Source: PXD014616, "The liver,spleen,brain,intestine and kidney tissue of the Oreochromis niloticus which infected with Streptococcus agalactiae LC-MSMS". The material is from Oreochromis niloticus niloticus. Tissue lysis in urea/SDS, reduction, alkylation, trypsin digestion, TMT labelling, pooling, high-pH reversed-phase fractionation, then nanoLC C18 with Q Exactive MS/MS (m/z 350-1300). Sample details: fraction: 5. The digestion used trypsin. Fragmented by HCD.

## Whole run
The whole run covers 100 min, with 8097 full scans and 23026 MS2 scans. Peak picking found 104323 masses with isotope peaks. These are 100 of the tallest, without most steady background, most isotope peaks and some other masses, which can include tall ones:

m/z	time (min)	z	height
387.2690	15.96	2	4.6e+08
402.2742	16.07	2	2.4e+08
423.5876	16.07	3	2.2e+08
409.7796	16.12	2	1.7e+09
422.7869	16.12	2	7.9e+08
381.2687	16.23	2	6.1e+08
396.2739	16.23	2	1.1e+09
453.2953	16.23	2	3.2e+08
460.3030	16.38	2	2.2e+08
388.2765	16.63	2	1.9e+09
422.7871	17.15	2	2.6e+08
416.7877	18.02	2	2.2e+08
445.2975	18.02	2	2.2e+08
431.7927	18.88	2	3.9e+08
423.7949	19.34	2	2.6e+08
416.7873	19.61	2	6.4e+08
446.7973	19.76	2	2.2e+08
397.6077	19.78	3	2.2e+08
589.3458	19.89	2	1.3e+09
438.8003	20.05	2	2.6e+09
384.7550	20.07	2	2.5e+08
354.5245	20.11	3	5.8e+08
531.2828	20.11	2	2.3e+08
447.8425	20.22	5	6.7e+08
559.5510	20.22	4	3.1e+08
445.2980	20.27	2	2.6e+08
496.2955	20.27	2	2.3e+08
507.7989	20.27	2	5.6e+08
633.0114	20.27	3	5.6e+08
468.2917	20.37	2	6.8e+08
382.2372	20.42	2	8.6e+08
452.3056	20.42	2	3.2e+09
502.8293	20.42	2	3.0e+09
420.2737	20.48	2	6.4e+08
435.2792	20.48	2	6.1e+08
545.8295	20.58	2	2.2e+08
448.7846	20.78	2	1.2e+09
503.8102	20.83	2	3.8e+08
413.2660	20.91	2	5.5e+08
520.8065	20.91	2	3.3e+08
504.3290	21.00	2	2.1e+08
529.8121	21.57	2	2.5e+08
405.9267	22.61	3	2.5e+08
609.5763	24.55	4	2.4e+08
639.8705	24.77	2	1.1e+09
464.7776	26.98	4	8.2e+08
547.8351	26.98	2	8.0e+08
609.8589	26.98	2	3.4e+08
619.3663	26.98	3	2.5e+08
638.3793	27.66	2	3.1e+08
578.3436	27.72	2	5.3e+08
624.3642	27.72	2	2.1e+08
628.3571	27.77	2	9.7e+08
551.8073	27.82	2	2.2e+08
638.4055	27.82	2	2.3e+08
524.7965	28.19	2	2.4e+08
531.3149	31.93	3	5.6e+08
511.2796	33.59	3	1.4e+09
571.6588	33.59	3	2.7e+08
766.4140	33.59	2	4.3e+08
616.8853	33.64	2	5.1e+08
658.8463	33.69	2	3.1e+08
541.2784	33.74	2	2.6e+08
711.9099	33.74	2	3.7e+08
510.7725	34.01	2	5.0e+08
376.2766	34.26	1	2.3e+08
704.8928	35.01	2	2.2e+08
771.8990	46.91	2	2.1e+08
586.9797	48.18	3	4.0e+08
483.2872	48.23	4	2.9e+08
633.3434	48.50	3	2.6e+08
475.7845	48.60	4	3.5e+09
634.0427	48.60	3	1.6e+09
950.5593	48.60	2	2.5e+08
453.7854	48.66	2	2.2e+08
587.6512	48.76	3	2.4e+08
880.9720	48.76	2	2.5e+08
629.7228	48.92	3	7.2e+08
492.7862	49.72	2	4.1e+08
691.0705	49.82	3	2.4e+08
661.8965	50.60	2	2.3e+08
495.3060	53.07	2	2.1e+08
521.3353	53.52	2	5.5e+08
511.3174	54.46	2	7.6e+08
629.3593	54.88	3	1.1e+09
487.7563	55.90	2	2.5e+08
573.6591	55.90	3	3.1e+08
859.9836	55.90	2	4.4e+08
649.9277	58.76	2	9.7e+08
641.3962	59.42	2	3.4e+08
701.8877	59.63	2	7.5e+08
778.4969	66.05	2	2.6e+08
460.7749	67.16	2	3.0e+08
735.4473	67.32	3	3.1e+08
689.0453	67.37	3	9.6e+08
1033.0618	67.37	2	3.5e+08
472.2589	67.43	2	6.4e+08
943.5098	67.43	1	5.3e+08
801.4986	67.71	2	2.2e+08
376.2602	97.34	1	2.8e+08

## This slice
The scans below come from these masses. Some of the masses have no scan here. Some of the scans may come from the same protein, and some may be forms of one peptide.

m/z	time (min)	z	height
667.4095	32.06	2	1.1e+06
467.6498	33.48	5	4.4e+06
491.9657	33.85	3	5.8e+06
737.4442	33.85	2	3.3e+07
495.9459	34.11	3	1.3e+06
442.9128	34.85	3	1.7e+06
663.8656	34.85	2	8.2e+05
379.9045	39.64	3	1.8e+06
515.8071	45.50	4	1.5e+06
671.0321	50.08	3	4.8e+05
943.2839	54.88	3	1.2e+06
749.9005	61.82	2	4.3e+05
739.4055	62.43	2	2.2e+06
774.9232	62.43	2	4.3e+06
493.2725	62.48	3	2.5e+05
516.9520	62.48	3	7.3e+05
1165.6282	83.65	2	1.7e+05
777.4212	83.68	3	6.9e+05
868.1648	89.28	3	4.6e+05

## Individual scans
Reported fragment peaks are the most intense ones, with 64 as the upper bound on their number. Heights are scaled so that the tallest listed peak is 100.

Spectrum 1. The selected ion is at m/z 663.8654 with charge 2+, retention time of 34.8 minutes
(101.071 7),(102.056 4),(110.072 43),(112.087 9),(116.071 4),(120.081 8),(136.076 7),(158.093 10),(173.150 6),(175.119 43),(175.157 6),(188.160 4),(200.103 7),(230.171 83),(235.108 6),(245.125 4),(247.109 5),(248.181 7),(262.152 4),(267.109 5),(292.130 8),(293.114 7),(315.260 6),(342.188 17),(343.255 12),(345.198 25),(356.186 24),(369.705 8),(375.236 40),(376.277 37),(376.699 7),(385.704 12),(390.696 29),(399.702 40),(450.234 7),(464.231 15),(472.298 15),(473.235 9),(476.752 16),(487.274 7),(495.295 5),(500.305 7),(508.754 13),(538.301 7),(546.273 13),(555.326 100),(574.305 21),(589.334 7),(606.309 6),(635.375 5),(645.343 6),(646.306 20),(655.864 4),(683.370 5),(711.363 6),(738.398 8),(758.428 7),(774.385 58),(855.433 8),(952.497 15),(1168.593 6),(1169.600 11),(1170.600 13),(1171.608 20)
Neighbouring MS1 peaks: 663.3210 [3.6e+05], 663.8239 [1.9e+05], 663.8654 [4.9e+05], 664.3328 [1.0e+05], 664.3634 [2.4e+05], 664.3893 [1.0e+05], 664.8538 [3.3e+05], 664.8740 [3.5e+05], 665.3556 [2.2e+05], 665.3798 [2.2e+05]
Suggested sequence: (tmt)-LEHEVDLSR
How sure: near certain, 99%
Protein: E3 ubiquitin-protein ligase HUWE1 (HUWE1, I3K1Y5)
Assigned peaks:
intact tag: 230.171
imm(H): 110.072
y_1+: 175.119
y_3+: 375.236
b_6++: 476.752
b_2+: 472.298
b_6+: 952.497
b_1+: 343.255
y_1-NH3+: 158.093
y_4-NH3+: 473.235
imm(R-NH3): 112.087
b_4++: 369.705
y_7+: 855.433
b_4+: 738.398
y_5+: 589.334
a_1+: 315.260
imm(E): 102.056
y_2+: 262.152
y_2-NH3+: 245.125

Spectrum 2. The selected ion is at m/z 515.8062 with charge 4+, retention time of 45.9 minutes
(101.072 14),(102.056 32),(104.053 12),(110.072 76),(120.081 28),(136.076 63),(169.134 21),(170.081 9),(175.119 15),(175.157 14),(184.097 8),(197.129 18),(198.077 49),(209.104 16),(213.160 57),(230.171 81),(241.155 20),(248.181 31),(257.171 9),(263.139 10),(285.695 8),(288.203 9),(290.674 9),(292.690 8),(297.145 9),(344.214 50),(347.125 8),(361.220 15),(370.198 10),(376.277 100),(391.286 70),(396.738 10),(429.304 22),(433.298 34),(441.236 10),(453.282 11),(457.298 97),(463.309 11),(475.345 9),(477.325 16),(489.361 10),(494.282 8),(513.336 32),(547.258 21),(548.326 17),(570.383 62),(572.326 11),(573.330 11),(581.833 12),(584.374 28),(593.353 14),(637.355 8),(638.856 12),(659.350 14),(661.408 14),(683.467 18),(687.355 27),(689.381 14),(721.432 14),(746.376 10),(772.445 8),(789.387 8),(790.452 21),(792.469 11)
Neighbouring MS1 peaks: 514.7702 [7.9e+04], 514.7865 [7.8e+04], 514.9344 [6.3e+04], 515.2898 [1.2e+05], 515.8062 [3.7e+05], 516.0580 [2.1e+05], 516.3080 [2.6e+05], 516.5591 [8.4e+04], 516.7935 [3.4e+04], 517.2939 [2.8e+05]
Suggested sequence: (tmt)-NILLTNEQLAHAHK(tmt)
How sure: near certain, 99%
Protein: Sidoreflexin (SFXN1, A0A669BTZ5)
Assigned peaks:
y_1+: 376.277
b_2+: 457.298
intact tag: 230.171
imm(H): 110.072
b_3+: 570.383
b_1+: 344.214
y_2+: 513.336
imm(E): 102.056
y_3+: 584.374
a_2+: 429.304
b_4+: 683.467
internal AH: 209.104
y_4++: 361.220
y_10++: 689.381
y_4+: 721.432
imm(Q): 101.072
y_9++: 638.856
y_8++: 581.833
y_6++: 453.282
y_5+: 792.469
y_5++: 396.738
y_2++: 257.171
y_3++: 292.690

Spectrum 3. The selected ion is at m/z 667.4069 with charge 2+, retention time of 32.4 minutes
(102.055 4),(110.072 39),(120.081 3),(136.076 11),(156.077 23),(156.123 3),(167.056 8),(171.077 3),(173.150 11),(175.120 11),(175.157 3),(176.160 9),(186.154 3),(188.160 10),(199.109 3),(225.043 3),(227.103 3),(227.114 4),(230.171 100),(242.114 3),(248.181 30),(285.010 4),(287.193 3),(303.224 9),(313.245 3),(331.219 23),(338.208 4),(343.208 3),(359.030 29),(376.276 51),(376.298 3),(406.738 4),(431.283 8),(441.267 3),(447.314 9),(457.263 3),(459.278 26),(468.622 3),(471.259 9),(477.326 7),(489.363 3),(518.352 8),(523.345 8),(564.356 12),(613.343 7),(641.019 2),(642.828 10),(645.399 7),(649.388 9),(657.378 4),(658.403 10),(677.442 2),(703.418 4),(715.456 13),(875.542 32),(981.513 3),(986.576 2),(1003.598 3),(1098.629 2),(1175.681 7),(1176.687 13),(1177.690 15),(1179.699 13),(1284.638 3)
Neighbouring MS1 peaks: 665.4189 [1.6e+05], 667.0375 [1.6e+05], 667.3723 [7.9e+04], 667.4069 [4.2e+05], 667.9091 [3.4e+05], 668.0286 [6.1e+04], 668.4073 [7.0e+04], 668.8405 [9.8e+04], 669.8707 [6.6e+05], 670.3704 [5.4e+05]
Suggested sequence: (tmt)-TQPTLSTK(tmt)
How sure: near certain, 99%
Protein: Si:ch211-11k18.4 (si:ch211-11k18.4, I3KTI8)
Assigned peaks:
intact tag: 230.171
y_1+: 376.276
y_6+: 875.542
b_2+: 459.278
b_1+: 331.219
y_3+: 564.356
precursor-H2O++: 658.403
a_1+: 303.224
a_2+: 431.283
y_2+: 477.326
b_4+: 657.378
b_2-H2O+: 441.267
y_7+: 1003.598
y_4+: 677.442
y_7-NH3+: 986.576

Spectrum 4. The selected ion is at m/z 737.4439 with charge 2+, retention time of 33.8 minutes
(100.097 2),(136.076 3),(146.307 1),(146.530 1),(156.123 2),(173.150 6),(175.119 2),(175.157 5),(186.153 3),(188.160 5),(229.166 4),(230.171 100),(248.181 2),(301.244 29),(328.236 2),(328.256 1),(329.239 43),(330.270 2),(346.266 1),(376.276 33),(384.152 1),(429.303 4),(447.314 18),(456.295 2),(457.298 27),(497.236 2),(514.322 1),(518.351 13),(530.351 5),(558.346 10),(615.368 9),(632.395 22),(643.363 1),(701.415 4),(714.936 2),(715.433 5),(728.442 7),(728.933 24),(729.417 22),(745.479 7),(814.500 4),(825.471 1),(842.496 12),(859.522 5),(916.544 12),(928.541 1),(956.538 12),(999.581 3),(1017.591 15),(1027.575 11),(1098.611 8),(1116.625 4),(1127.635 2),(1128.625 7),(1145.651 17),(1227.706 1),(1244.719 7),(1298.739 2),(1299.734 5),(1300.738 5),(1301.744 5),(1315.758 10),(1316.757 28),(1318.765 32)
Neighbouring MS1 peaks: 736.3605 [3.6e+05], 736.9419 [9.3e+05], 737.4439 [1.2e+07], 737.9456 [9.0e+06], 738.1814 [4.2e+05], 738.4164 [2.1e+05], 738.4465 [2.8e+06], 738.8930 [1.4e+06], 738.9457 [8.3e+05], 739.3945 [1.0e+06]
Suggested sequence: (tmt)-VQTGNINAAK(tmt)
How sure: near certain, 99%
Protein: T-complex protein 1 subunit gamma (CCT3, A0A669CPW7)
Assigned peaks:
intact tag: 230.171
b_1+: 329.239
y_1+: 376.276
a_1+: 301.244
b_2+: 457.298
precursor-NH3++: 728.933
b_5+: 729.417
y_4+: 632.395
y_2+: 447.314
y_9+: 1145.651
y_8+: 1017.591
y_3+: 518.351
y_7+: 916.544
b_6+: 842.496
b_7+: 956.538
b_8+: 1027.575
b_3+: 558.346
b_4+: 615.368
b_9+: 1098.611
y_5+: 745.479
precursor-H2O++: 728.442
y_9-NH3+: 1128.625
y_6+: 859.522
a_3+: 530.351
a_6+: 814.500
a_2+: 429.303
a_5+: 701.415
y_8-H2O+: 999.581
y_9-H2O+: 1127.635
b_6-NH3+: 825.471
a_7+: 928.541

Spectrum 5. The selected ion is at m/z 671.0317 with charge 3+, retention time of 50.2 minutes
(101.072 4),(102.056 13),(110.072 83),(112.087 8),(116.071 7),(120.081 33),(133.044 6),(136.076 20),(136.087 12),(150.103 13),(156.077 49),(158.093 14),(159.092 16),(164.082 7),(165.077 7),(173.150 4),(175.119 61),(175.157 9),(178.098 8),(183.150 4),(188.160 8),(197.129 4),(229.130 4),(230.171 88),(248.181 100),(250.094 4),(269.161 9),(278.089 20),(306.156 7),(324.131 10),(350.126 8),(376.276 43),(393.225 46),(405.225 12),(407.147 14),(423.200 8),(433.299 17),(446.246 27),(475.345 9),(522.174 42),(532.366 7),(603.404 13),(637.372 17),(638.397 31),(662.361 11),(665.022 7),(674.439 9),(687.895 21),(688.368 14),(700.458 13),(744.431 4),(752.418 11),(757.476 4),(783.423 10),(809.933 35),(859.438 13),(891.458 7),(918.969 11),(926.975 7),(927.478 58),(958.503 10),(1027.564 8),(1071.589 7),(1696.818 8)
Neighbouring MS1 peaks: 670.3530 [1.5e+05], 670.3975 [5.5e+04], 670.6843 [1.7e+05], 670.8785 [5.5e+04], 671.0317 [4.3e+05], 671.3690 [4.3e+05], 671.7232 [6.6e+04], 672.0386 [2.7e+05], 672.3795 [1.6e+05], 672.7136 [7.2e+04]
Suggested sequence: (tmt)-TDIEISK(tmt)EEDFAR
How sure: near certain, 99%
Protein: T-complex protein 1 subunit gamma (CCT3, A0A669CPW7)
Assigned peaks:
intact tag: 230.171
y_1+: 175.119
y_3+: 393.225
b_10++: 809.933
imm(F): 120.081
b_2+: 446.246
b_8++: 687.895
b_4+: 688.368
y_1-NH3+: 158.093
imm(E): 102.056
y_9++: 662.361
b_9++: 752.418
y_11++: 783.423
imm(R-NH3): 112.087
precursor-H2O+++: 665.022
y_2-NH3+: 229.130

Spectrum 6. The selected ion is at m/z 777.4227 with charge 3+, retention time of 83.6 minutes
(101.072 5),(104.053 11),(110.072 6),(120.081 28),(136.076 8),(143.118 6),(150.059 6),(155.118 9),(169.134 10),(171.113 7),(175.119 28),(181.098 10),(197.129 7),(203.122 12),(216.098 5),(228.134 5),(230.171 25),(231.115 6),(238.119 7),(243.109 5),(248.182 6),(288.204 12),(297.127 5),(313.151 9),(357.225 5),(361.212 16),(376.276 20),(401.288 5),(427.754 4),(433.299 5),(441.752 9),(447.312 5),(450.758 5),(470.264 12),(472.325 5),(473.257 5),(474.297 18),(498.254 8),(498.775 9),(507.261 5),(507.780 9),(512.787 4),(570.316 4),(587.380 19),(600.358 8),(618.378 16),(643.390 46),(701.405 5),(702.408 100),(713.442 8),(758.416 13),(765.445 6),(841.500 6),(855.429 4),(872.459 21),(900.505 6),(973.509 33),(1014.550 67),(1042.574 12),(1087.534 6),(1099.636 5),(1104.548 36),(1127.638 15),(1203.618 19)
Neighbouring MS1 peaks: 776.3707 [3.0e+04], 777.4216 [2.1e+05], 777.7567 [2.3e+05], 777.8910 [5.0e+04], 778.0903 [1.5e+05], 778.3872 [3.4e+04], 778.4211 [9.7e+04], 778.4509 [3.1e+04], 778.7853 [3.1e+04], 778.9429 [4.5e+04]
Suggested sequence: (tmt)-MLLDPTGGIVMTNDGNAILR
How sure: near certain, 99%
Protein: T-complex protein 1 subunit gamma (CCT3, A0A669CPW7)
Assigned peaks:
b_4+: 702.408
b_8+: 1014.550
y_6+: 643.390
y_10+: 1104.548
y_9+: 973.509
y_1+: 175.119
intact tag: 230.171
y_8+: 872.459
b_3+: 587.380
y_11+: 1203.618
b_2+: 474.297
b_1+: 361.212
b_9+: 1127.638
y_7+: 758.416
internal VM-CO: 203.122
y_2+: 288.204
imm(M): 104.053
internal PTGG: 313.151
internal GI: 171.113
internal VM: 231.115
internal GI-CO: 143.118
b_6+: 900.505
internal GGI: 228.134
internal GNA: 243.109
a_9+: 1099.636
internal TN: 216.098
y_4+: 472.325
y_3+: 401.288
y_8-NH3+: 855.429

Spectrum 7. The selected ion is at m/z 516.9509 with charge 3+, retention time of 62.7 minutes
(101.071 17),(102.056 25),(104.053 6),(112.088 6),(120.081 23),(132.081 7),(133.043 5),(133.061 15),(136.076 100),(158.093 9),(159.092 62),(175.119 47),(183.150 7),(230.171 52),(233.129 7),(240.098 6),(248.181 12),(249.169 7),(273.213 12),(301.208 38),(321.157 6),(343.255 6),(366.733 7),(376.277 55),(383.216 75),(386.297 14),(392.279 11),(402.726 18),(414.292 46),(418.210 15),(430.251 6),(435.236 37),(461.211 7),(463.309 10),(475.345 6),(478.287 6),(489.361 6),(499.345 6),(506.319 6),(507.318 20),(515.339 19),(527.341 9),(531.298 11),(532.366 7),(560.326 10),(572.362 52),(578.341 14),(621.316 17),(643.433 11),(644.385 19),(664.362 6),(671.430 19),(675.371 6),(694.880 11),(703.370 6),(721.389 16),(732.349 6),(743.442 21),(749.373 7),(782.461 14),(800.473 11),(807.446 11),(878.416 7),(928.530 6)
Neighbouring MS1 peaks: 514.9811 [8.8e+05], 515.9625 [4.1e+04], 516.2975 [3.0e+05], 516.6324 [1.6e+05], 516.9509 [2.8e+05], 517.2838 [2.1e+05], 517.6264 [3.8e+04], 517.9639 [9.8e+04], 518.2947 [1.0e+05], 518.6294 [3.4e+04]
Suggested sequence: (tmt)-ALTGVEQWPYR
How sure: near certain, 99%
Protein: T-complex protein 1 subunit gamma (CCT3, A0A669CPW7)
Assigned peaks:
imm(Y): 136.076
imm(W): 159.092
intact tag: 230.171
b_4+: 572.362
y_1+: 175.119
b_2+: 414.292
b_1+: 301.208
y_3+: 435.236
imm(E): 102.056
b_3+: 515.339
b_5+: 671.430
imm(Q): 101.071
y_4+: 621.316
y_3-NH3+: 418.210
a_2+: 386.297
b_6-H2O+: 782.461
a_1+: 273.213
a_5+: 643.433
b_6+: 800.473
y_1-NH3+: 158.093
y_5+: 749.373
y_6+: 878.416
imm(R-NH3): 112.088
b_7+: 928.530
y_2-NH3+: 321.157
y_5-NH3+: 732.349

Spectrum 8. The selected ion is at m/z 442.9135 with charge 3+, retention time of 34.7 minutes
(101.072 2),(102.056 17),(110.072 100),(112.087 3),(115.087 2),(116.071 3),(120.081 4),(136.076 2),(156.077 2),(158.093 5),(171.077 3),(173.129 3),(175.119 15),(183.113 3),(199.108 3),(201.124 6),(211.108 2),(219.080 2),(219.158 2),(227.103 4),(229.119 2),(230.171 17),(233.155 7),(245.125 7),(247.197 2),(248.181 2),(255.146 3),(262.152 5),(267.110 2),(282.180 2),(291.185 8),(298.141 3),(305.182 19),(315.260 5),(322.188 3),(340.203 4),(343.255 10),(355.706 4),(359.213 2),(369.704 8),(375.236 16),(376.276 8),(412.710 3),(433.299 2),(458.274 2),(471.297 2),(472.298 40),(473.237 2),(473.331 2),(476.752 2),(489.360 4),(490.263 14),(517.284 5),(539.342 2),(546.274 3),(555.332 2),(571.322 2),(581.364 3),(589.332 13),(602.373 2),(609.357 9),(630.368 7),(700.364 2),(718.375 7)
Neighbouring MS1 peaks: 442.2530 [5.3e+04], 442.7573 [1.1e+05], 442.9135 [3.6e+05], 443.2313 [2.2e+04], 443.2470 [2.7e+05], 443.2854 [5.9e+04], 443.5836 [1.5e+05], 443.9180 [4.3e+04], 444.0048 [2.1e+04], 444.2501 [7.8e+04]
The same neutral mass as scan 1, at another charge and at about the same time. The peaks in common include scan 1's b_1+, b_2+, b_4++, b_6++, y_1+, y_2+, y_3+ and y_5+.
Suggested sequence: (tmt)-LEHEVDLSR
How sure: near certain, 99%
Protein: E3 ubiquitin-protein ligase HUWE1 (HUWE1, I3K1Y5)
Assigned peaks:
imm(H): 110.072
b_2+: 472.298
b_3++: 305.182
imm(E): 102.056
intact tag: 230.171
y_3+: 375.236
y_1+: 175.119
y_4+: 490.263
y_5+: 589.332
b_1+: 343.255
b_3+: 609.357
b_4++: 369.704
y_2-NH3+: 245.125
y_6+: 718.375
internal LS: 201.124
a_1+: 315.260
y_2+: 262.152
y_1-NH3+: 158.093
internal LS-H2O: 183.113
imm(R-NH3): 112.087
internal LS-CO: 173.129
a_3+: 581.364
b_6++: 476.752
y_6-H2O+: 700.364
y_5-H2O+: 571.322
internal EV: 229.119
internal EH: 267.110
internal EV-H2O: 211.108
y_4-NH3+: 473.237

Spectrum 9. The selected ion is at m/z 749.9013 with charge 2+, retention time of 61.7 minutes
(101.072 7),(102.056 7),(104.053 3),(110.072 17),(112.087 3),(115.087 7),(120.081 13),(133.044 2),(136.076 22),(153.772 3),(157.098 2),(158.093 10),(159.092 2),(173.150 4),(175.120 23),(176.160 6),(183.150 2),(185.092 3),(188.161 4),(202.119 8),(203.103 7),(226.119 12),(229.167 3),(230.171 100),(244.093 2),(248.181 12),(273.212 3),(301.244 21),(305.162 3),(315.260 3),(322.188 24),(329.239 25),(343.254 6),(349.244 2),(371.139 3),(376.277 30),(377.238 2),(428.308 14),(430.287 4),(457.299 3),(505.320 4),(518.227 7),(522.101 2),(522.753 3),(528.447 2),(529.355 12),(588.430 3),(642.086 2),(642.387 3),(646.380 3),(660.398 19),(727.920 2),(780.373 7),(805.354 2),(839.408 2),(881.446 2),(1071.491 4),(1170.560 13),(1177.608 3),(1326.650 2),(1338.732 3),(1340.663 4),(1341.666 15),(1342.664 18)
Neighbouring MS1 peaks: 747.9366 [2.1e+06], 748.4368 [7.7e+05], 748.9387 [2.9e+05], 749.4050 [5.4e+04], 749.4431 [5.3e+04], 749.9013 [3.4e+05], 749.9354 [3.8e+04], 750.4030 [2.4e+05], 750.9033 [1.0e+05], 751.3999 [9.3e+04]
Suggested sequence: (tmt)-VVTMPQYEFR
How sure: likely, 80%
Protein: Phosphatidylinositol-3,4,5-trisphosphate dependent Rac exchange factor 1 (PREX1, A0A669BUI3), if the peptide is right
Assigned peaks:
intact tag: 230.171
b_1+: 329.239
y_2+: 322.188
y_1+: 175.120
imm(Y): 136.076
a_1+: 301.244
b_4+: 660.398
b_2+: 428.308
y_9+: 1170.560
imm(F): 120.081
b_3+: 529.355
y_1-NH3+: 158.093
imm(E): 102.056
internal PQYE: 518.227
imm(Q): 101.072
y_8+: 1071.491
imm(M): 104.053
b_8+: 1177.608
y_2-NH3+: 305.162
b_4-H2O+: 642.387
imm(R-NH3): 112.087
y_6+: 839.408

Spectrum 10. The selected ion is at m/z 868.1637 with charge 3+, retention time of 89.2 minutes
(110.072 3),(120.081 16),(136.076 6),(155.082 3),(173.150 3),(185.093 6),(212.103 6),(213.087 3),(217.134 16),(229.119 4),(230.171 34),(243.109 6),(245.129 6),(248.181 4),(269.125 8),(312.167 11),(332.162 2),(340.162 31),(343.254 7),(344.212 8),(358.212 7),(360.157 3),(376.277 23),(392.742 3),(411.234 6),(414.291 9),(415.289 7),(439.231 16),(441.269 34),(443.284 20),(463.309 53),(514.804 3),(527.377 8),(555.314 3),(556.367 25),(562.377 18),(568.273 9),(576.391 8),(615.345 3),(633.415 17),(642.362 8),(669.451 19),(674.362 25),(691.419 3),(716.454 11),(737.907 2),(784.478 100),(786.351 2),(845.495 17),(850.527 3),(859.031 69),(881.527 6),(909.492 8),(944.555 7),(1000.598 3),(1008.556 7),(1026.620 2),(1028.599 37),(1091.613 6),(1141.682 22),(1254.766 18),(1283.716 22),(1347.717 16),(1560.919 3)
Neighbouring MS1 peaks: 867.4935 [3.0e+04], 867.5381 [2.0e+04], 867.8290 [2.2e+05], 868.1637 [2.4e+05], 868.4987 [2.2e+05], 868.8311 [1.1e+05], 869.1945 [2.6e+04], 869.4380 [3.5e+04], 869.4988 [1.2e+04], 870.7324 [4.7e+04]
Suggested sequence: (tmt)-NVLLDPFLLPGGGAVEM(ox)AVSK(tmt) with an M+1 precursor
How sure: near certain, 99%
Protein: T-complex protein 1 subunit gamma (CCT3, A0A669CPW7)
Assigned peaks:
b_5+: 784.478
y_2+: 463.309
b_7+: 1028.599
intact tag: 230.171
internal VLLD: 441.269
internal PGGGA: 340.162
y_12++: 674.362
b_3+: 556.367
y_1+: 376.277
b_8+: 1141.682
y_12-CH4SO+: 1283.716
b_2+: 443.284
b_4+: 669.451
y_3+: 562.377
b_9+: 1254.766
y_4+: 633.415
y_6-CH4SO+: 845.495
imm(F): 120.081
y_12+: 1347.717
internal PF-CO: 217.134
internal PGGGAV: 439.231
y_5-CH4SO+: 716.454
y_12-CH4SO++: 642.362
b_1+: 344.212
y_6+: 909.492
internal PGGG: 269.125
internal PFL: 358.212
y_7+: 1008.556
a_2+: 415.289
internal DP-CO: 185.093
internal PF: 245.129
internal PGG: 212.103
b_6+: 881.527
internal GGGA: 243.109
internal LD: 229.119
internal PG: 155.082
a_7+: 1000.598
internal DP: 213.087
internal DPF: 360.157

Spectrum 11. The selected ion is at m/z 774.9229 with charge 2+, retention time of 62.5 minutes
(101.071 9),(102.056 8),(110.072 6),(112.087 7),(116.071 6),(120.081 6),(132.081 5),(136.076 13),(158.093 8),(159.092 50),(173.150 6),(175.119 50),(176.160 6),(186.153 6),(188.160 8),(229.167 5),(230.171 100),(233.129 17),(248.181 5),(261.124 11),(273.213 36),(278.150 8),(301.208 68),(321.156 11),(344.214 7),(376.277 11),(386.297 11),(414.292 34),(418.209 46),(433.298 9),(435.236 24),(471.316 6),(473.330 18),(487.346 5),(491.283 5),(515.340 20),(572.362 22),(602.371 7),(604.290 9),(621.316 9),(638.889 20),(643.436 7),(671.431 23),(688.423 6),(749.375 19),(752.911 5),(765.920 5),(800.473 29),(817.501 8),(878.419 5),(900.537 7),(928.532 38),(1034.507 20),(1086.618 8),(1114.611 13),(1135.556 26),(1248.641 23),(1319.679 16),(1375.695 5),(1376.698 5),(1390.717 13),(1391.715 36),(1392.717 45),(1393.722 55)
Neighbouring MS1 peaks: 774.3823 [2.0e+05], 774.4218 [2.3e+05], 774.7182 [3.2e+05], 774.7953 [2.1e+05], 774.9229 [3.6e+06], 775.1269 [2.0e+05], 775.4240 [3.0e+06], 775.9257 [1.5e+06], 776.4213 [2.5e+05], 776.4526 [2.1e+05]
The same neutral mass as scan 7, in a different charge state and at about the same time. Recurring here: scan 7's b_5+, b_6+, b_7+, y_1+, y_3+, y_4+, y_5+ and y_6+.
Suggested sequence: (tmt)-ALTGVEQWPYR
How sure: near certain, 99%
Protein: T-complex protein 1 subunit gamma (CCT3, A0A669CPW7)
Assigned peaks:
intact tag: 230.171
b_1+: 301.208
y_1+: 175.119
imm(W): 159.092
y_3-NH3+: 418.209
b_7+: 928.532
a_1+: 273.213
b_2+: 414.292
b_6+: 800.473
y_9+: 1135.556
y_3+: 435.236
y_10+: 1248.641
b_5+: 671.431
b_4+: 572.362
b_3+: 515.340
y_8+: 1034.507
y_5+: 749.375
internal PY-CO: 233.129
b_8+: 1114.611
imm(Y): 136.076
a_2+: 386.297
y_2-NH3+: 321.156
internal PY: 261.124
y_4-NH3+: 604.290
imm(Q): 101.071
y_4+: 621.316
a_8+: 1086.618
y_1-NH3+: 158.093
imm(E): 102.056
a_7+: 900.537
a_5+: 643.436
imm(R-NH3): 112.087
precursor-H2O++: 765.920
y_6+: 878.419
a_3+: 487.346

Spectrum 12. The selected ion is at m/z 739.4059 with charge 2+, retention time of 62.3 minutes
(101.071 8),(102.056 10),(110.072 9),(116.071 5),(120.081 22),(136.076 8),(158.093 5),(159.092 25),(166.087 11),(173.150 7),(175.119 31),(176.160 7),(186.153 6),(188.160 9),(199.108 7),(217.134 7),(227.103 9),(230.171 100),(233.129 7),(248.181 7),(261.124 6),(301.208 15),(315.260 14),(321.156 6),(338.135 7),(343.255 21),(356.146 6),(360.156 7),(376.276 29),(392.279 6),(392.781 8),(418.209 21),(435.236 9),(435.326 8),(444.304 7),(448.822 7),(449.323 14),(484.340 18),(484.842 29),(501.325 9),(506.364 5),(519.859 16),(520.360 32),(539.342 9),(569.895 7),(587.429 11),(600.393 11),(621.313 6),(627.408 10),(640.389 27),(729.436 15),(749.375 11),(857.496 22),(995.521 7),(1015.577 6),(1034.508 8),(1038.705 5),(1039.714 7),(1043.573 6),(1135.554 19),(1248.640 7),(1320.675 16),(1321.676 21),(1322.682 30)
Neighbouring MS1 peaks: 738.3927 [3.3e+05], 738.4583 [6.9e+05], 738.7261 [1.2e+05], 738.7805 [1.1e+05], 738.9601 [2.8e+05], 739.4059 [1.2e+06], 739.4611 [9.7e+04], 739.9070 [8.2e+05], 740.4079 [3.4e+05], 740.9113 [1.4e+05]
Against scan 7, this peptide measures about 71.03 Da lighter. Recurring here: that scan's y_1+, y_3+, y_4+ and y_5+. Shifted by that mass: that scan's b_2+ to 343.255 (b_1+ here), b_3+ to 444.304 (b_2+ here), b_4+ to 501.325 (b_3+ here), b_5+ to 600.393 (b_4+ here), b_6+ to 729.436 (b_5+ here).
Suggested sequence: (tmt)-LTGVEQWPYR
How sure: near certain, 99%
Protein: T-complex protein 1 subunit gamma (CCT3, A0A669CPW7)
Assigned peaks:
intact tag: 230.171
y_1+: 175.119
imm(W): 159.092
b_6+: 857.496
b_1+: 343.255
y_3-NH3+: 418.209
y_9+: 1135.554
b_5+: 729.436
a_1+: 315.260
b_4+: 600.393
y_5+: 749.375
imm(E): 102.056
b_3+: 501.325
y_3+: 435.236
imm(Q): 101.071
imm(Y): 136.076
y_8+: 1034.508
b_2+: 444.304
a_7+: 1015.577
y_2-NH3+: 321.156
b_7+: 1043.573
y_4+: 621.313
y_1-NH3+: 158.093

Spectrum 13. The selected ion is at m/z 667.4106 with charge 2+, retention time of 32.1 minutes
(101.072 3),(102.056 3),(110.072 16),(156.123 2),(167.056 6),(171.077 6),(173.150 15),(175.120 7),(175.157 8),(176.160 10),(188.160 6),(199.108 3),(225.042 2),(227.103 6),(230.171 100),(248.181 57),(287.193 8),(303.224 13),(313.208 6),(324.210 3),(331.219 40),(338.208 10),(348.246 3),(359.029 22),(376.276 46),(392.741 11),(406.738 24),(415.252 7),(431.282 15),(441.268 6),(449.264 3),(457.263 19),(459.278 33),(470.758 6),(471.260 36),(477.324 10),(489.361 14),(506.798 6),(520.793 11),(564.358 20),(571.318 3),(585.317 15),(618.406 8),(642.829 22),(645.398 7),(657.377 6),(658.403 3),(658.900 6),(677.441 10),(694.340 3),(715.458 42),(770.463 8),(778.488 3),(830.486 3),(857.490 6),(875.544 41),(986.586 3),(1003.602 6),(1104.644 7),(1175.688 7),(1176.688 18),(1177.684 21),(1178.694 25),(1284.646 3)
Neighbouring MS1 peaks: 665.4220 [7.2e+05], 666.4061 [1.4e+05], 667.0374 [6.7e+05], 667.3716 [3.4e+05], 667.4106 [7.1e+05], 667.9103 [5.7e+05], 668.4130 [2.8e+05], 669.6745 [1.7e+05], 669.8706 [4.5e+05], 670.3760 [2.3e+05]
The same precursor as scan 3 and at about the same time. Shared peaks include that scan's b_2+, b_4+, y_1+, y_2+, y_3+, y_4+, y_6+ and y_7+.
Suggested sequence: (tmt)-TQPTLSTK(tmt)
How sure: near certain, 99%
Protein: Si:ch211-11k18.4 (si:ch211-11k18.4, I3KTI8)
Assigned peaks:
intact tag: 230.171
y_1+: 376.276
y_6+: 875.544
b_1+: 331.219
b_2+: 459.278
y_3+: 564.358
a_2+: 431.282
a_1+: 303.224
y_2+: 477.324
y_4+: 677.441
b_5+: 770.463
b_4+: 657.377
precursor-NH3++: 658.900
b_2-H2O+: 441.268
b_6+: 857.490
y_7+: 1003.602
y_5+: 778.488
imm(Q): 101.072
precursor-H2O++: 658.403

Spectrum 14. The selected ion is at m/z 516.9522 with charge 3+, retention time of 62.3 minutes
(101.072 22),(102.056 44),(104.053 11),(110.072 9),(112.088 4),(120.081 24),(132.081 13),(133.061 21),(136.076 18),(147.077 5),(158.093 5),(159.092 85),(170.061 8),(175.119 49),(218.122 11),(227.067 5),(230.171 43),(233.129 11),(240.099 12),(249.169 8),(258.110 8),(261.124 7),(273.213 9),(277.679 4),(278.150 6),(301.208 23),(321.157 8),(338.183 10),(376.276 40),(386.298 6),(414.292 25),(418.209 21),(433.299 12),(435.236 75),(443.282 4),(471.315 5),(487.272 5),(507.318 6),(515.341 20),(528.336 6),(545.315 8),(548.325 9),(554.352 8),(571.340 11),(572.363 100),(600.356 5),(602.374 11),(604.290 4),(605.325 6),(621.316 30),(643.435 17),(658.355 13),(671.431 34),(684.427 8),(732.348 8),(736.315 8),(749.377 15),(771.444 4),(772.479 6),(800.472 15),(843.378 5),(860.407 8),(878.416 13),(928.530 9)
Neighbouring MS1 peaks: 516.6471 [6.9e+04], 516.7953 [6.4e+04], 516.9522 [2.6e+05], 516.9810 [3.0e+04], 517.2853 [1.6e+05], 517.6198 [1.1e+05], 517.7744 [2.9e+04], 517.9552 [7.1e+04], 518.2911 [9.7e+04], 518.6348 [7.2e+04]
Same neutral mass as scan 11, in a different charge state and at about the same time. The peaks in common include scan 11's b_5+, b_6+, b_7+, y_1+, y_3+, y_4+, y_5+ and y_6+.
Suggested sequence: (tmt)-ALTGVEQWPYR
How sure: near certain, 99%
Protein: T-complex protein 1 subunit gamma (CCT3, A0A669CPW7)
Assigned peaks:
b_4+: 572.363
imm(W): 159.092
y_3+: 435.236
y_1+: 175.119
imm(E): 102.056
intact tag: 230.171
b_5+: 671.431
y_4+: 621.316
b_2+: 414.292
b_1+: 301.208
imm(Q): 101.072
y_3-NH3+: 418.209
b_3+: 515.341
imm(Y): 136.076
a_5+: 643.435
b_6+: 800.472
y_5+: 749.377
y_6+: 878.416
internal EQ-H2O: 240.099
internal PY-CO: 233.129
y_3++: 218.122
y_2+: 338.183
a_1+: 273.213
b_7+: 928.530
internal EQ: 258.110
b_4-H2O+: 554.352
y_2-NH3+: 321.157
y_6-H2O+: 860.407
y_5-NH3+: 732.348
internal PY: 261.124
a_2+: 386.298
a_6+: 772.479
y_1-NH3+: 158.093
imm(R-NH3): 112.088
y_4-NH3+: 604.290

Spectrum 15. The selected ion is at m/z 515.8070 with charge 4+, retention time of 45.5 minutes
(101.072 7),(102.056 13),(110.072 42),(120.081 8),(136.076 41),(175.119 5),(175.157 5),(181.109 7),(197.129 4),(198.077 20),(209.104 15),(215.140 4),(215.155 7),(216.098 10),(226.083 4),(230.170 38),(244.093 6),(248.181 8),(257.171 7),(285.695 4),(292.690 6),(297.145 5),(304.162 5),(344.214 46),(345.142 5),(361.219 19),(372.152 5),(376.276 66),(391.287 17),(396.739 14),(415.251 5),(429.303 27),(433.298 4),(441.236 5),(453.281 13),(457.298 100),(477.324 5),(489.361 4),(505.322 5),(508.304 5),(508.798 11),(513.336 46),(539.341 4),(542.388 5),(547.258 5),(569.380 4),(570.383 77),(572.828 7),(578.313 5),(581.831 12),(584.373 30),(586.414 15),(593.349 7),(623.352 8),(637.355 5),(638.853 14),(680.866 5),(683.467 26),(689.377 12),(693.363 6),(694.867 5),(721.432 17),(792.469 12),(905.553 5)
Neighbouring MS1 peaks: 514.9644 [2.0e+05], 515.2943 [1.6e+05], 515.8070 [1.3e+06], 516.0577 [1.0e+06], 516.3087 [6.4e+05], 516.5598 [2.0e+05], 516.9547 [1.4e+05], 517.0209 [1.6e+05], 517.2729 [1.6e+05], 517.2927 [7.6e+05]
The same precursor as scan 2 and at about the same time. The peaks in common include scan 2's y_4+, y_4++, y_5+, y_5++, y_6++, y_8++, y_9++ and y_10++.
Suggested sequence: (tmt)-NILLTNEQLAHAHK(tmt)
How sure: near certain, 99%
Protein: Sidoreflexin (SFXN1, A0A669BTZ5)
Assigned peaks:
b_2+: 457.298
b_3+: 570.383
y_1+: 376.276
y_2+: 513.336
b_1+: 344.214
imm(H): 110.072
intact tag: 230.170
y_3+: 584.373
a_2+: 429.303
b_4+: 683.467
y_4++: 361.219
y_4+: 721.432
internal AH: 209.104
y_9++: 638.853
y_5++: 396.739
imm(E): 102.056
y_6++: 453.281
y_10++: 689.377
y_5+: 792.469
y_8++: 581.831
y_7-NH3++: 508.798
internal TN: 216.098
imm(Q): 101.072
y_2++: 257.171
y_8-H2O++: 572.828
internal AH-CO: 181.109
internal NE: 244.093
y_3++: 292.690
y_10-NH3++: 680.866
a_3+: 542.388
internal NEQ: 372.152
internal TNE: 345.142
y_6+: 905.553
internal LT-H2O: 197.129
internal LT: 215.140
internal NE-H2O: 226.083

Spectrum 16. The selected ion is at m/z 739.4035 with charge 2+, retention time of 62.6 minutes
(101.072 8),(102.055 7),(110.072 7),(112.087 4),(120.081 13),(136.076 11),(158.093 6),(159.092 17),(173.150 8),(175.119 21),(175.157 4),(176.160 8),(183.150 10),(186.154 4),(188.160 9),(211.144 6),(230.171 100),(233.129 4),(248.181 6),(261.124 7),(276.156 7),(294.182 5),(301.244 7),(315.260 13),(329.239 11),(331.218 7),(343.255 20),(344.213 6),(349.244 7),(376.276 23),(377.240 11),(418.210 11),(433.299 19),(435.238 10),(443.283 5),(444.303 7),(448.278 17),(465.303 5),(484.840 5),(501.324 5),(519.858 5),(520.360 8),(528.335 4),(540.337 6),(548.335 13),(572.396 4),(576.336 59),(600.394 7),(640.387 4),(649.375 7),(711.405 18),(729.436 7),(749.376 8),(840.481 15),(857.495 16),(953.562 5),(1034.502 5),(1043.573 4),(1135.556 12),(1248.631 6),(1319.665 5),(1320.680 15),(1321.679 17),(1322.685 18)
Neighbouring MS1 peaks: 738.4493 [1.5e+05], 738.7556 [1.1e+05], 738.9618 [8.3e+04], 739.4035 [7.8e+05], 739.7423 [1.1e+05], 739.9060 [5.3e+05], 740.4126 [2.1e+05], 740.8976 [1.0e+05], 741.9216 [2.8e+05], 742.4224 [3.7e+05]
Same precursor as scan 12 and at about the same time. The peaks in common include scan 12's b_5+, b_6+, b_7+, y_1+, y_3+, y_5+, y_8+ and y_9+.
Suggested sequence: (tmt)-LTGVEQWPYR
How sure: near certain, 99%
Protein: T-complex protein 1 subunit gamma (CCT3, A0A669CPW7)
Assigned peaks:
intact tag: 230.171
y_1+: 175.119
b_1+: 343.255
imm(W): 159.092
b_6+: 857.495
a_1+: 315.260
y_9+: 1135.556
y_3-NH3+: 418.210
imm(Y): 136.076
y_3+: 435.238
y_5+: 749.376
imm(Q): 101.072
b_5+: 729.436
b_4+: 600.394
b_2+: 444.303
imm(E): 102.055
y_1-NH3+: 158.093
y_8+: 1034.502
b_3+: 501.324
b_7+: 1043.573
imm(R-NH3): 112.087
a_4+: 572.396

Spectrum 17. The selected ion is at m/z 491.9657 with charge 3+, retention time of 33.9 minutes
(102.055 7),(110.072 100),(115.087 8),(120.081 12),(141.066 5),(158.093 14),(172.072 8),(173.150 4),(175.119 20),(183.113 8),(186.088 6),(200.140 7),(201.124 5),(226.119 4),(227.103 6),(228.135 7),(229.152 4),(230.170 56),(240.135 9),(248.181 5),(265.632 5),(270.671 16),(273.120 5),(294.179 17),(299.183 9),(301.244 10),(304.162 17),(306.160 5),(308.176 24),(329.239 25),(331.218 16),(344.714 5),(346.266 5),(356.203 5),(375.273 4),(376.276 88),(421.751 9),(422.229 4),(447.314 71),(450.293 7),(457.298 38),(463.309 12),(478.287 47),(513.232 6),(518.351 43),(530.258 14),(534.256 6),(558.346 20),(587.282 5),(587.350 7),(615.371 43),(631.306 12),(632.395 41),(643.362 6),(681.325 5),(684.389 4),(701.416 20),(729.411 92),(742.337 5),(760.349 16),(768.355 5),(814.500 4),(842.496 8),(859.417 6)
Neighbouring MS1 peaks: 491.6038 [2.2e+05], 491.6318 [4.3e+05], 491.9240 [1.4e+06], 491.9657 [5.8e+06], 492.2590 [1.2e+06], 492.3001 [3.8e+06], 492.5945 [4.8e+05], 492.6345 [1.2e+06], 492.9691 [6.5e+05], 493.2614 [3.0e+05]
Same neutral mass as scan 4, in a different charge state and at about the same time. The peaks in common include scan 4's b_3+, b_4+, b_5+, b_6+, y_1+, y_2+, y_3+ and y_4+.
Suggested sequence: (tmt)-VQTGNINAAK(tmt)
How sure: near certain, 99%
Protein: T-complex protein 1 subunit gamma (CCT3, A0A669CPW7)
Assigned peaks:
b_5+: 729.411
y_1+: 376.276
y_2+: 447.314
intact tag: 230.170
y_3+: 518.351
b_4+: 615.371
y_4+: 632.395
b_2+: 457.298
b_1+: 329.239
a_5+: 701.416
b_3+: 558.346
internal NA-CO: 158.093
a_1+: 301.244
y_6-NH3++: 421.751
internal GN: 172.072
b_6+: 842.496
internal NI: 228.135
internal NI-CO: 200.140
internal NA: 186.088
internal TGN: 273.120
a_6+: 814.500

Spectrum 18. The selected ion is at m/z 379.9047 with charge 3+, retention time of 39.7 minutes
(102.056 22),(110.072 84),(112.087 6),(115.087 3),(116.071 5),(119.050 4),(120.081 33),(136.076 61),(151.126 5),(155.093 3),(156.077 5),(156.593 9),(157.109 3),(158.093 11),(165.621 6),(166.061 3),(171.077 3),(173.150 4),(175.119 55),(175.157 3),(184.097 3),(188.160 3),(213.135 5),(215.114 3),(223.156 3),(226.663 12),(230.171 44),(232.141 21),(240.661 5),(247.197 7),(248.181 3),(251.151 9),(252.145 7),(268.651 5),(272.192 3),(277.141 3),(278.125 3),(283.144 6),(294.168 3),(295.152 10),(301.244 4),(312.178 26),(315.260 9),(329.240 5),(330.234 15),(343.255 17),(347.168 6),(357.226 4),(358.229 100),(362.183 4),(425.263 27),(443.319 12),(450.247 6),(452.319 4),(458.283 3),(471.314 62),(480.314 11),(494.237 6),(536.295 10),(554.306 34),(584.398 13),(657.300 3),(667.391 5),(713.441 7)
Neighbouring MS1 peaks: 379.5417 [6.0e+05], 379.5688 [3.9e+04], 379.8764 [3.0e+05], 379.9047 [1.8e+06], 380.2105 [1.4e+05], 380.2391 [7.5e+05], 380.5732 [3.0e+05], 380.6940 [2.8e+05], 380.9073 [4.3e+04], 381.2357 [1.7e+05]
Suggested sequence: (tmt)-QLLELHR
How sure: near certain, 99%
Protein: Geranylgeranyl diphosphate synthase 1 (GGPS1, I3JV11)
Assigned peaks:
b_1+: 358.229
imm(H): 110.072
b_2+: 471.314
y_1+: 175.119
intact tag: 230.171
y_4+: 554.306
y_3+: 425.263
y_2+: 312.178
imm(E): 102.056
a_1+: 330.234
b_3+: 584.398
a_2+: 443.319
y_1-NH3+: 158.093
y_4-H2O+: 536.295
y_2-NH3+: 295.152
internal LH: 251.151
y_2++: 156.593
b_4+: 713.441
imm(R-NH3): 112.087
y_4-H2O++: 268.651
y_5+: 667.391
y_3++: 213.135
internal LH-CO: 223.156
y_1-H2O+: 157.109
y_2-H2O+: 294.168

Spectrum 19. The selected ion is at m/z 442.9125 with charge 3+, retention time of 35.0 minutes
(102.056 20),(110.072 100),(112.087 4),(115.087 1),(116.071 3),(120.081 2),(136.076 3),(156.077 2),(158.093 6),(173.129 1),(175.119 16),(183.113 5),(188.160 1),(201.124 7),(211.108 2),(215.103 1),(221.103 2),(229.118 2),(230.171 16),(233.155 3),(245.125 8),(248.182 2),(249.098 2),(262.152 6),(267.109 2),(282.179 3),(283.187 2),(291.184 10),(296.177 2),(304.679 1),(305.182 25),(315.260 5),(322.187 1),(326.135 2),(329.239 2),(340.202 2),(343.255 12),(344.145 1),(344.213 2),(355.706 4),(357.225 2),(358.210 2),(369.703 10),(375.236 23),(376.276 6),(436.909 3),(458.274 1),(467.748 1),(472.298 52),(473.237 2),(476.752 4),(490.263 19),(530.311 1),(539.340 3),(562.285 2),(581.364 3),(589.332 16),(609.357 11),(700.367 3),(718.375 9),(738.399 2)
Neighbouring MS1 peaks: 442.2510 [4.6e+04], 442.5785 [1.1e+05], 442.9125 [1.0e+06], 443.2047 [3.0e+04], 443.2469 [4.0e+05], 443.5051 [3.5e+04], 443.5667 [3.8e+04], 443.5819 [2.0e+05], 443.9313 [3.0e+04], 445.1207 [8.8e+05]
The same neutral mass as scan 1, at another charge and at about the same time. Recurring here: that scan's b_2+, b_4+, b_4++, b_6++, y_1+, y_2+, y_3+ and y_5+.
Suggested sequence: (tmt)-LEHEVDLSR
How sure: near certain, 99%
Protein: E3 ubiquitin-protein ligase HUWE1 (HUWE1, I3K1Y5)
Assigned peaks:
imm(H): 110.072
b_2+: 472.298
b_3++: 305.182
y_3+: 375.236
imm(E): 102.056
y_4+: 490.263
y_5+: 589.332
y_1+: 175.119
intact tag: 230.171
b_1+: 343.255
b_3+: 609.357
b_4++: 369.703
y_6+: 718.375
y_2-NH3+: 245.125
internal LS: 201.124
y_2+: 262.152
y_1-NH3+: 158.093
internal LS-H2O: 183.113
a_1+: 315.260
b_6++: 476.752
imm(R-NH3): 112.087
a_3+: 581.364
precursor-H2O+++: 436.909
y_6-H2O+: 700.367
internal EH: 267.109
internal EVD-H2O: 326.135
internal EV-H2O: 211.108
internal EV: 229.118
y_3-NH3+: 358.210
y_3-H2O+: 357.225
y_4-NH3+: 473.237
b_3-H2O++: 296.177
b_4+: 738.399
internal EH-H2O: 249.098
internal VD: 215.103
internal EVD: 344.145
internal LS-CO: 173.129
b_6-H2O++: 467.748

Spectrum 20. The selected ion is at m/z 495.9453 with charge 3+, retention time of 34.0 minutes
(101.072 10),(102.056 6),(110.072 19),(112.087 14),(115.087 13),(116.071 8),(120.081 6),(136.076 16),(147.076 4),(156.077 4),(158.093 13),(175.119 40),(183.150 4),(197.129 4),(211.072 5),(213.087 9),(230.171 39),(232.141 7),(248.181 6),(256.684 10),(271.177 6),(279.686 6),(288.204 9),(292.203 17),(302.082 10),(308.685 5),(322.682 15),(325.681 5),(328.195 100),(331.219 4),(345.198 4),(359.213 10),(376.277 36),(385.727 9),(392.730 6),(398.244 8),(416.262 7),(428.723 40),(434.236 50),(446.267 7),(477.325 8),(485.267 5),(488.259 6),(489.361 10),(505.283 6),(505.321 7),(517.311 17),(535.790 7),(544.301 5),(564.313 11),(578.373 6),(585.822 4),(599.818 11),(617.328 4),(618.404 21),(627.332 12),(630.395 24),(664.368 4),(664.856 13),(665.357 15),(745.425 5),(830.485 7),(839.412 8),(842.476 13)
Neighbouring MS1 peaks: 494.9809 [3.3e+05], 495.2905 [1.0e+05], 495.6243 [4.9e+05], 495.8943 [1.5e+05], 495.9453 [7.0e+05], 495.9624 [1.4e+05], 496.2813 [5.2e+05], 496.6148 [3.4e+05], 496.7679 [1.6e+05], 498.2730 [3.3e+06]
Suggested sequence: (tmt)-EERPDITQLR
How sure: near certain, 99%
Protein: Leucine-rich repeats and calponin homology (CH) domain containing 4 (lrch4, I3IVZ4)
Assigned peaks:
y_1+: 175.119
b_5++: 428.723
intact tag: 230.171
y_5+: 630.395
y_4+: 517.311
b_3++: 322.682
imm(R-NH3): 112.087
y_1-NH3+: 158.093
y_7+: 842.476
b_3-NH3+: 627.332
y_9++: 564.313
b_8++: 599.818
b_1+: 359.213
imm(Q): 101.072
y_2+: 288.204
b_5-NH3+: 839.412
b_7++: 535.790
y_3+: 416.262
b_2+: 488.259
imm(E): 102.056
y_2-NH3+: 271.177
b_6++: 485.267
y_6+: 745.425
a_1+: 331.219

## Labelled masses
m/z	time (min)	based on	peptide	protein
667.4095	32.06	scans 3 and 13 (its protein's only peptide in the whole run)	(tmt)-TQPTLSTK(tmt)	si:ch211-11k18.4 (rests on one peptide)
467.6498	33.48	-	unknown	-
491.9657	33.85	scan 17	(tmt)-VQTGNINAAK(tmt)	CCT3
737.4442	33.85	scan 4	(tmt)-VQTGNINAAK(tmt)	CCT3
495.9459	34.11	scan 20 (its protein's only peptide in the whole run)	(tmt)-EERPDITQLR	lrch4 (rests on one peptide)
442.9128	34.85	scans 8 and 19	(tmt)-LEHEVDLSR	HUWE1
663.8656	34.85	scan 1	(tmt)-LEHEVDLSR	HUWE1
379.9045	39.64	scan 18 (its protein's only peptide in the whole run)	(tmt)-QLLELHR	GGPS1 (rests on one peptide)
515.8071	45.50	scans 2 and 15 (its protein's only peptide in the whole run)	(tmt)-NILLTNEQLAHAHK(tmt)	SFXN1 (rests on one peptide)
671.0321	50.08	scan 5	(tmt)-TDIEISK(tmt)EEDFAR	CCT3
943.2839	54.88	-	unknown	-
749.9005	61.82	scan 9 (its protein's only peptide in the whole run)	(tmt)-VVTMPQYEFR (uncertain)	PREX1, if the peptide is right (rests on one peptide)
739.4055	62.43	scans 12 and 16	(tmt)-LTGVEQWPYR	CCT3
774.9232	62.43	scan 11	(tmt)-ALTGVEQWPYR	CCT3
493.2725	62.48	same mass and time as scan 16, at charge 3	(tmt)-LTGVEQWPYR	CCT3
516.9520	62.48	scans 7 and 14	(tmt)-ALTGVEQWPYR	CCT3
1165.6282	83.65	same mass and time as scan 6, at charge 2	(tmt)-MLLDPTGGIVMTNDGNAILR	CCT3
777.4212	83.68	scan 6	(tmt)-MLLDPTGGIVMTNDGNAILR	CCT3
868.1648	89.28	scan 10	(tmt)-NVLLDPFLLPGGGAVEM(ox)AVSK(tmt) with an M+1 precursor	CCT3

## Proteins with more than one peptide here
- Scans 4, 5, 6, 7, 10, 11, 12, 14, 16 and 17: 6 peptides of T-complex protein 1 subunit gamma (CCT3, A0A669CPW7). These scans cover residues 18-27, 45-64, 250-262, 399-419 and 427-437 of its 540 residues.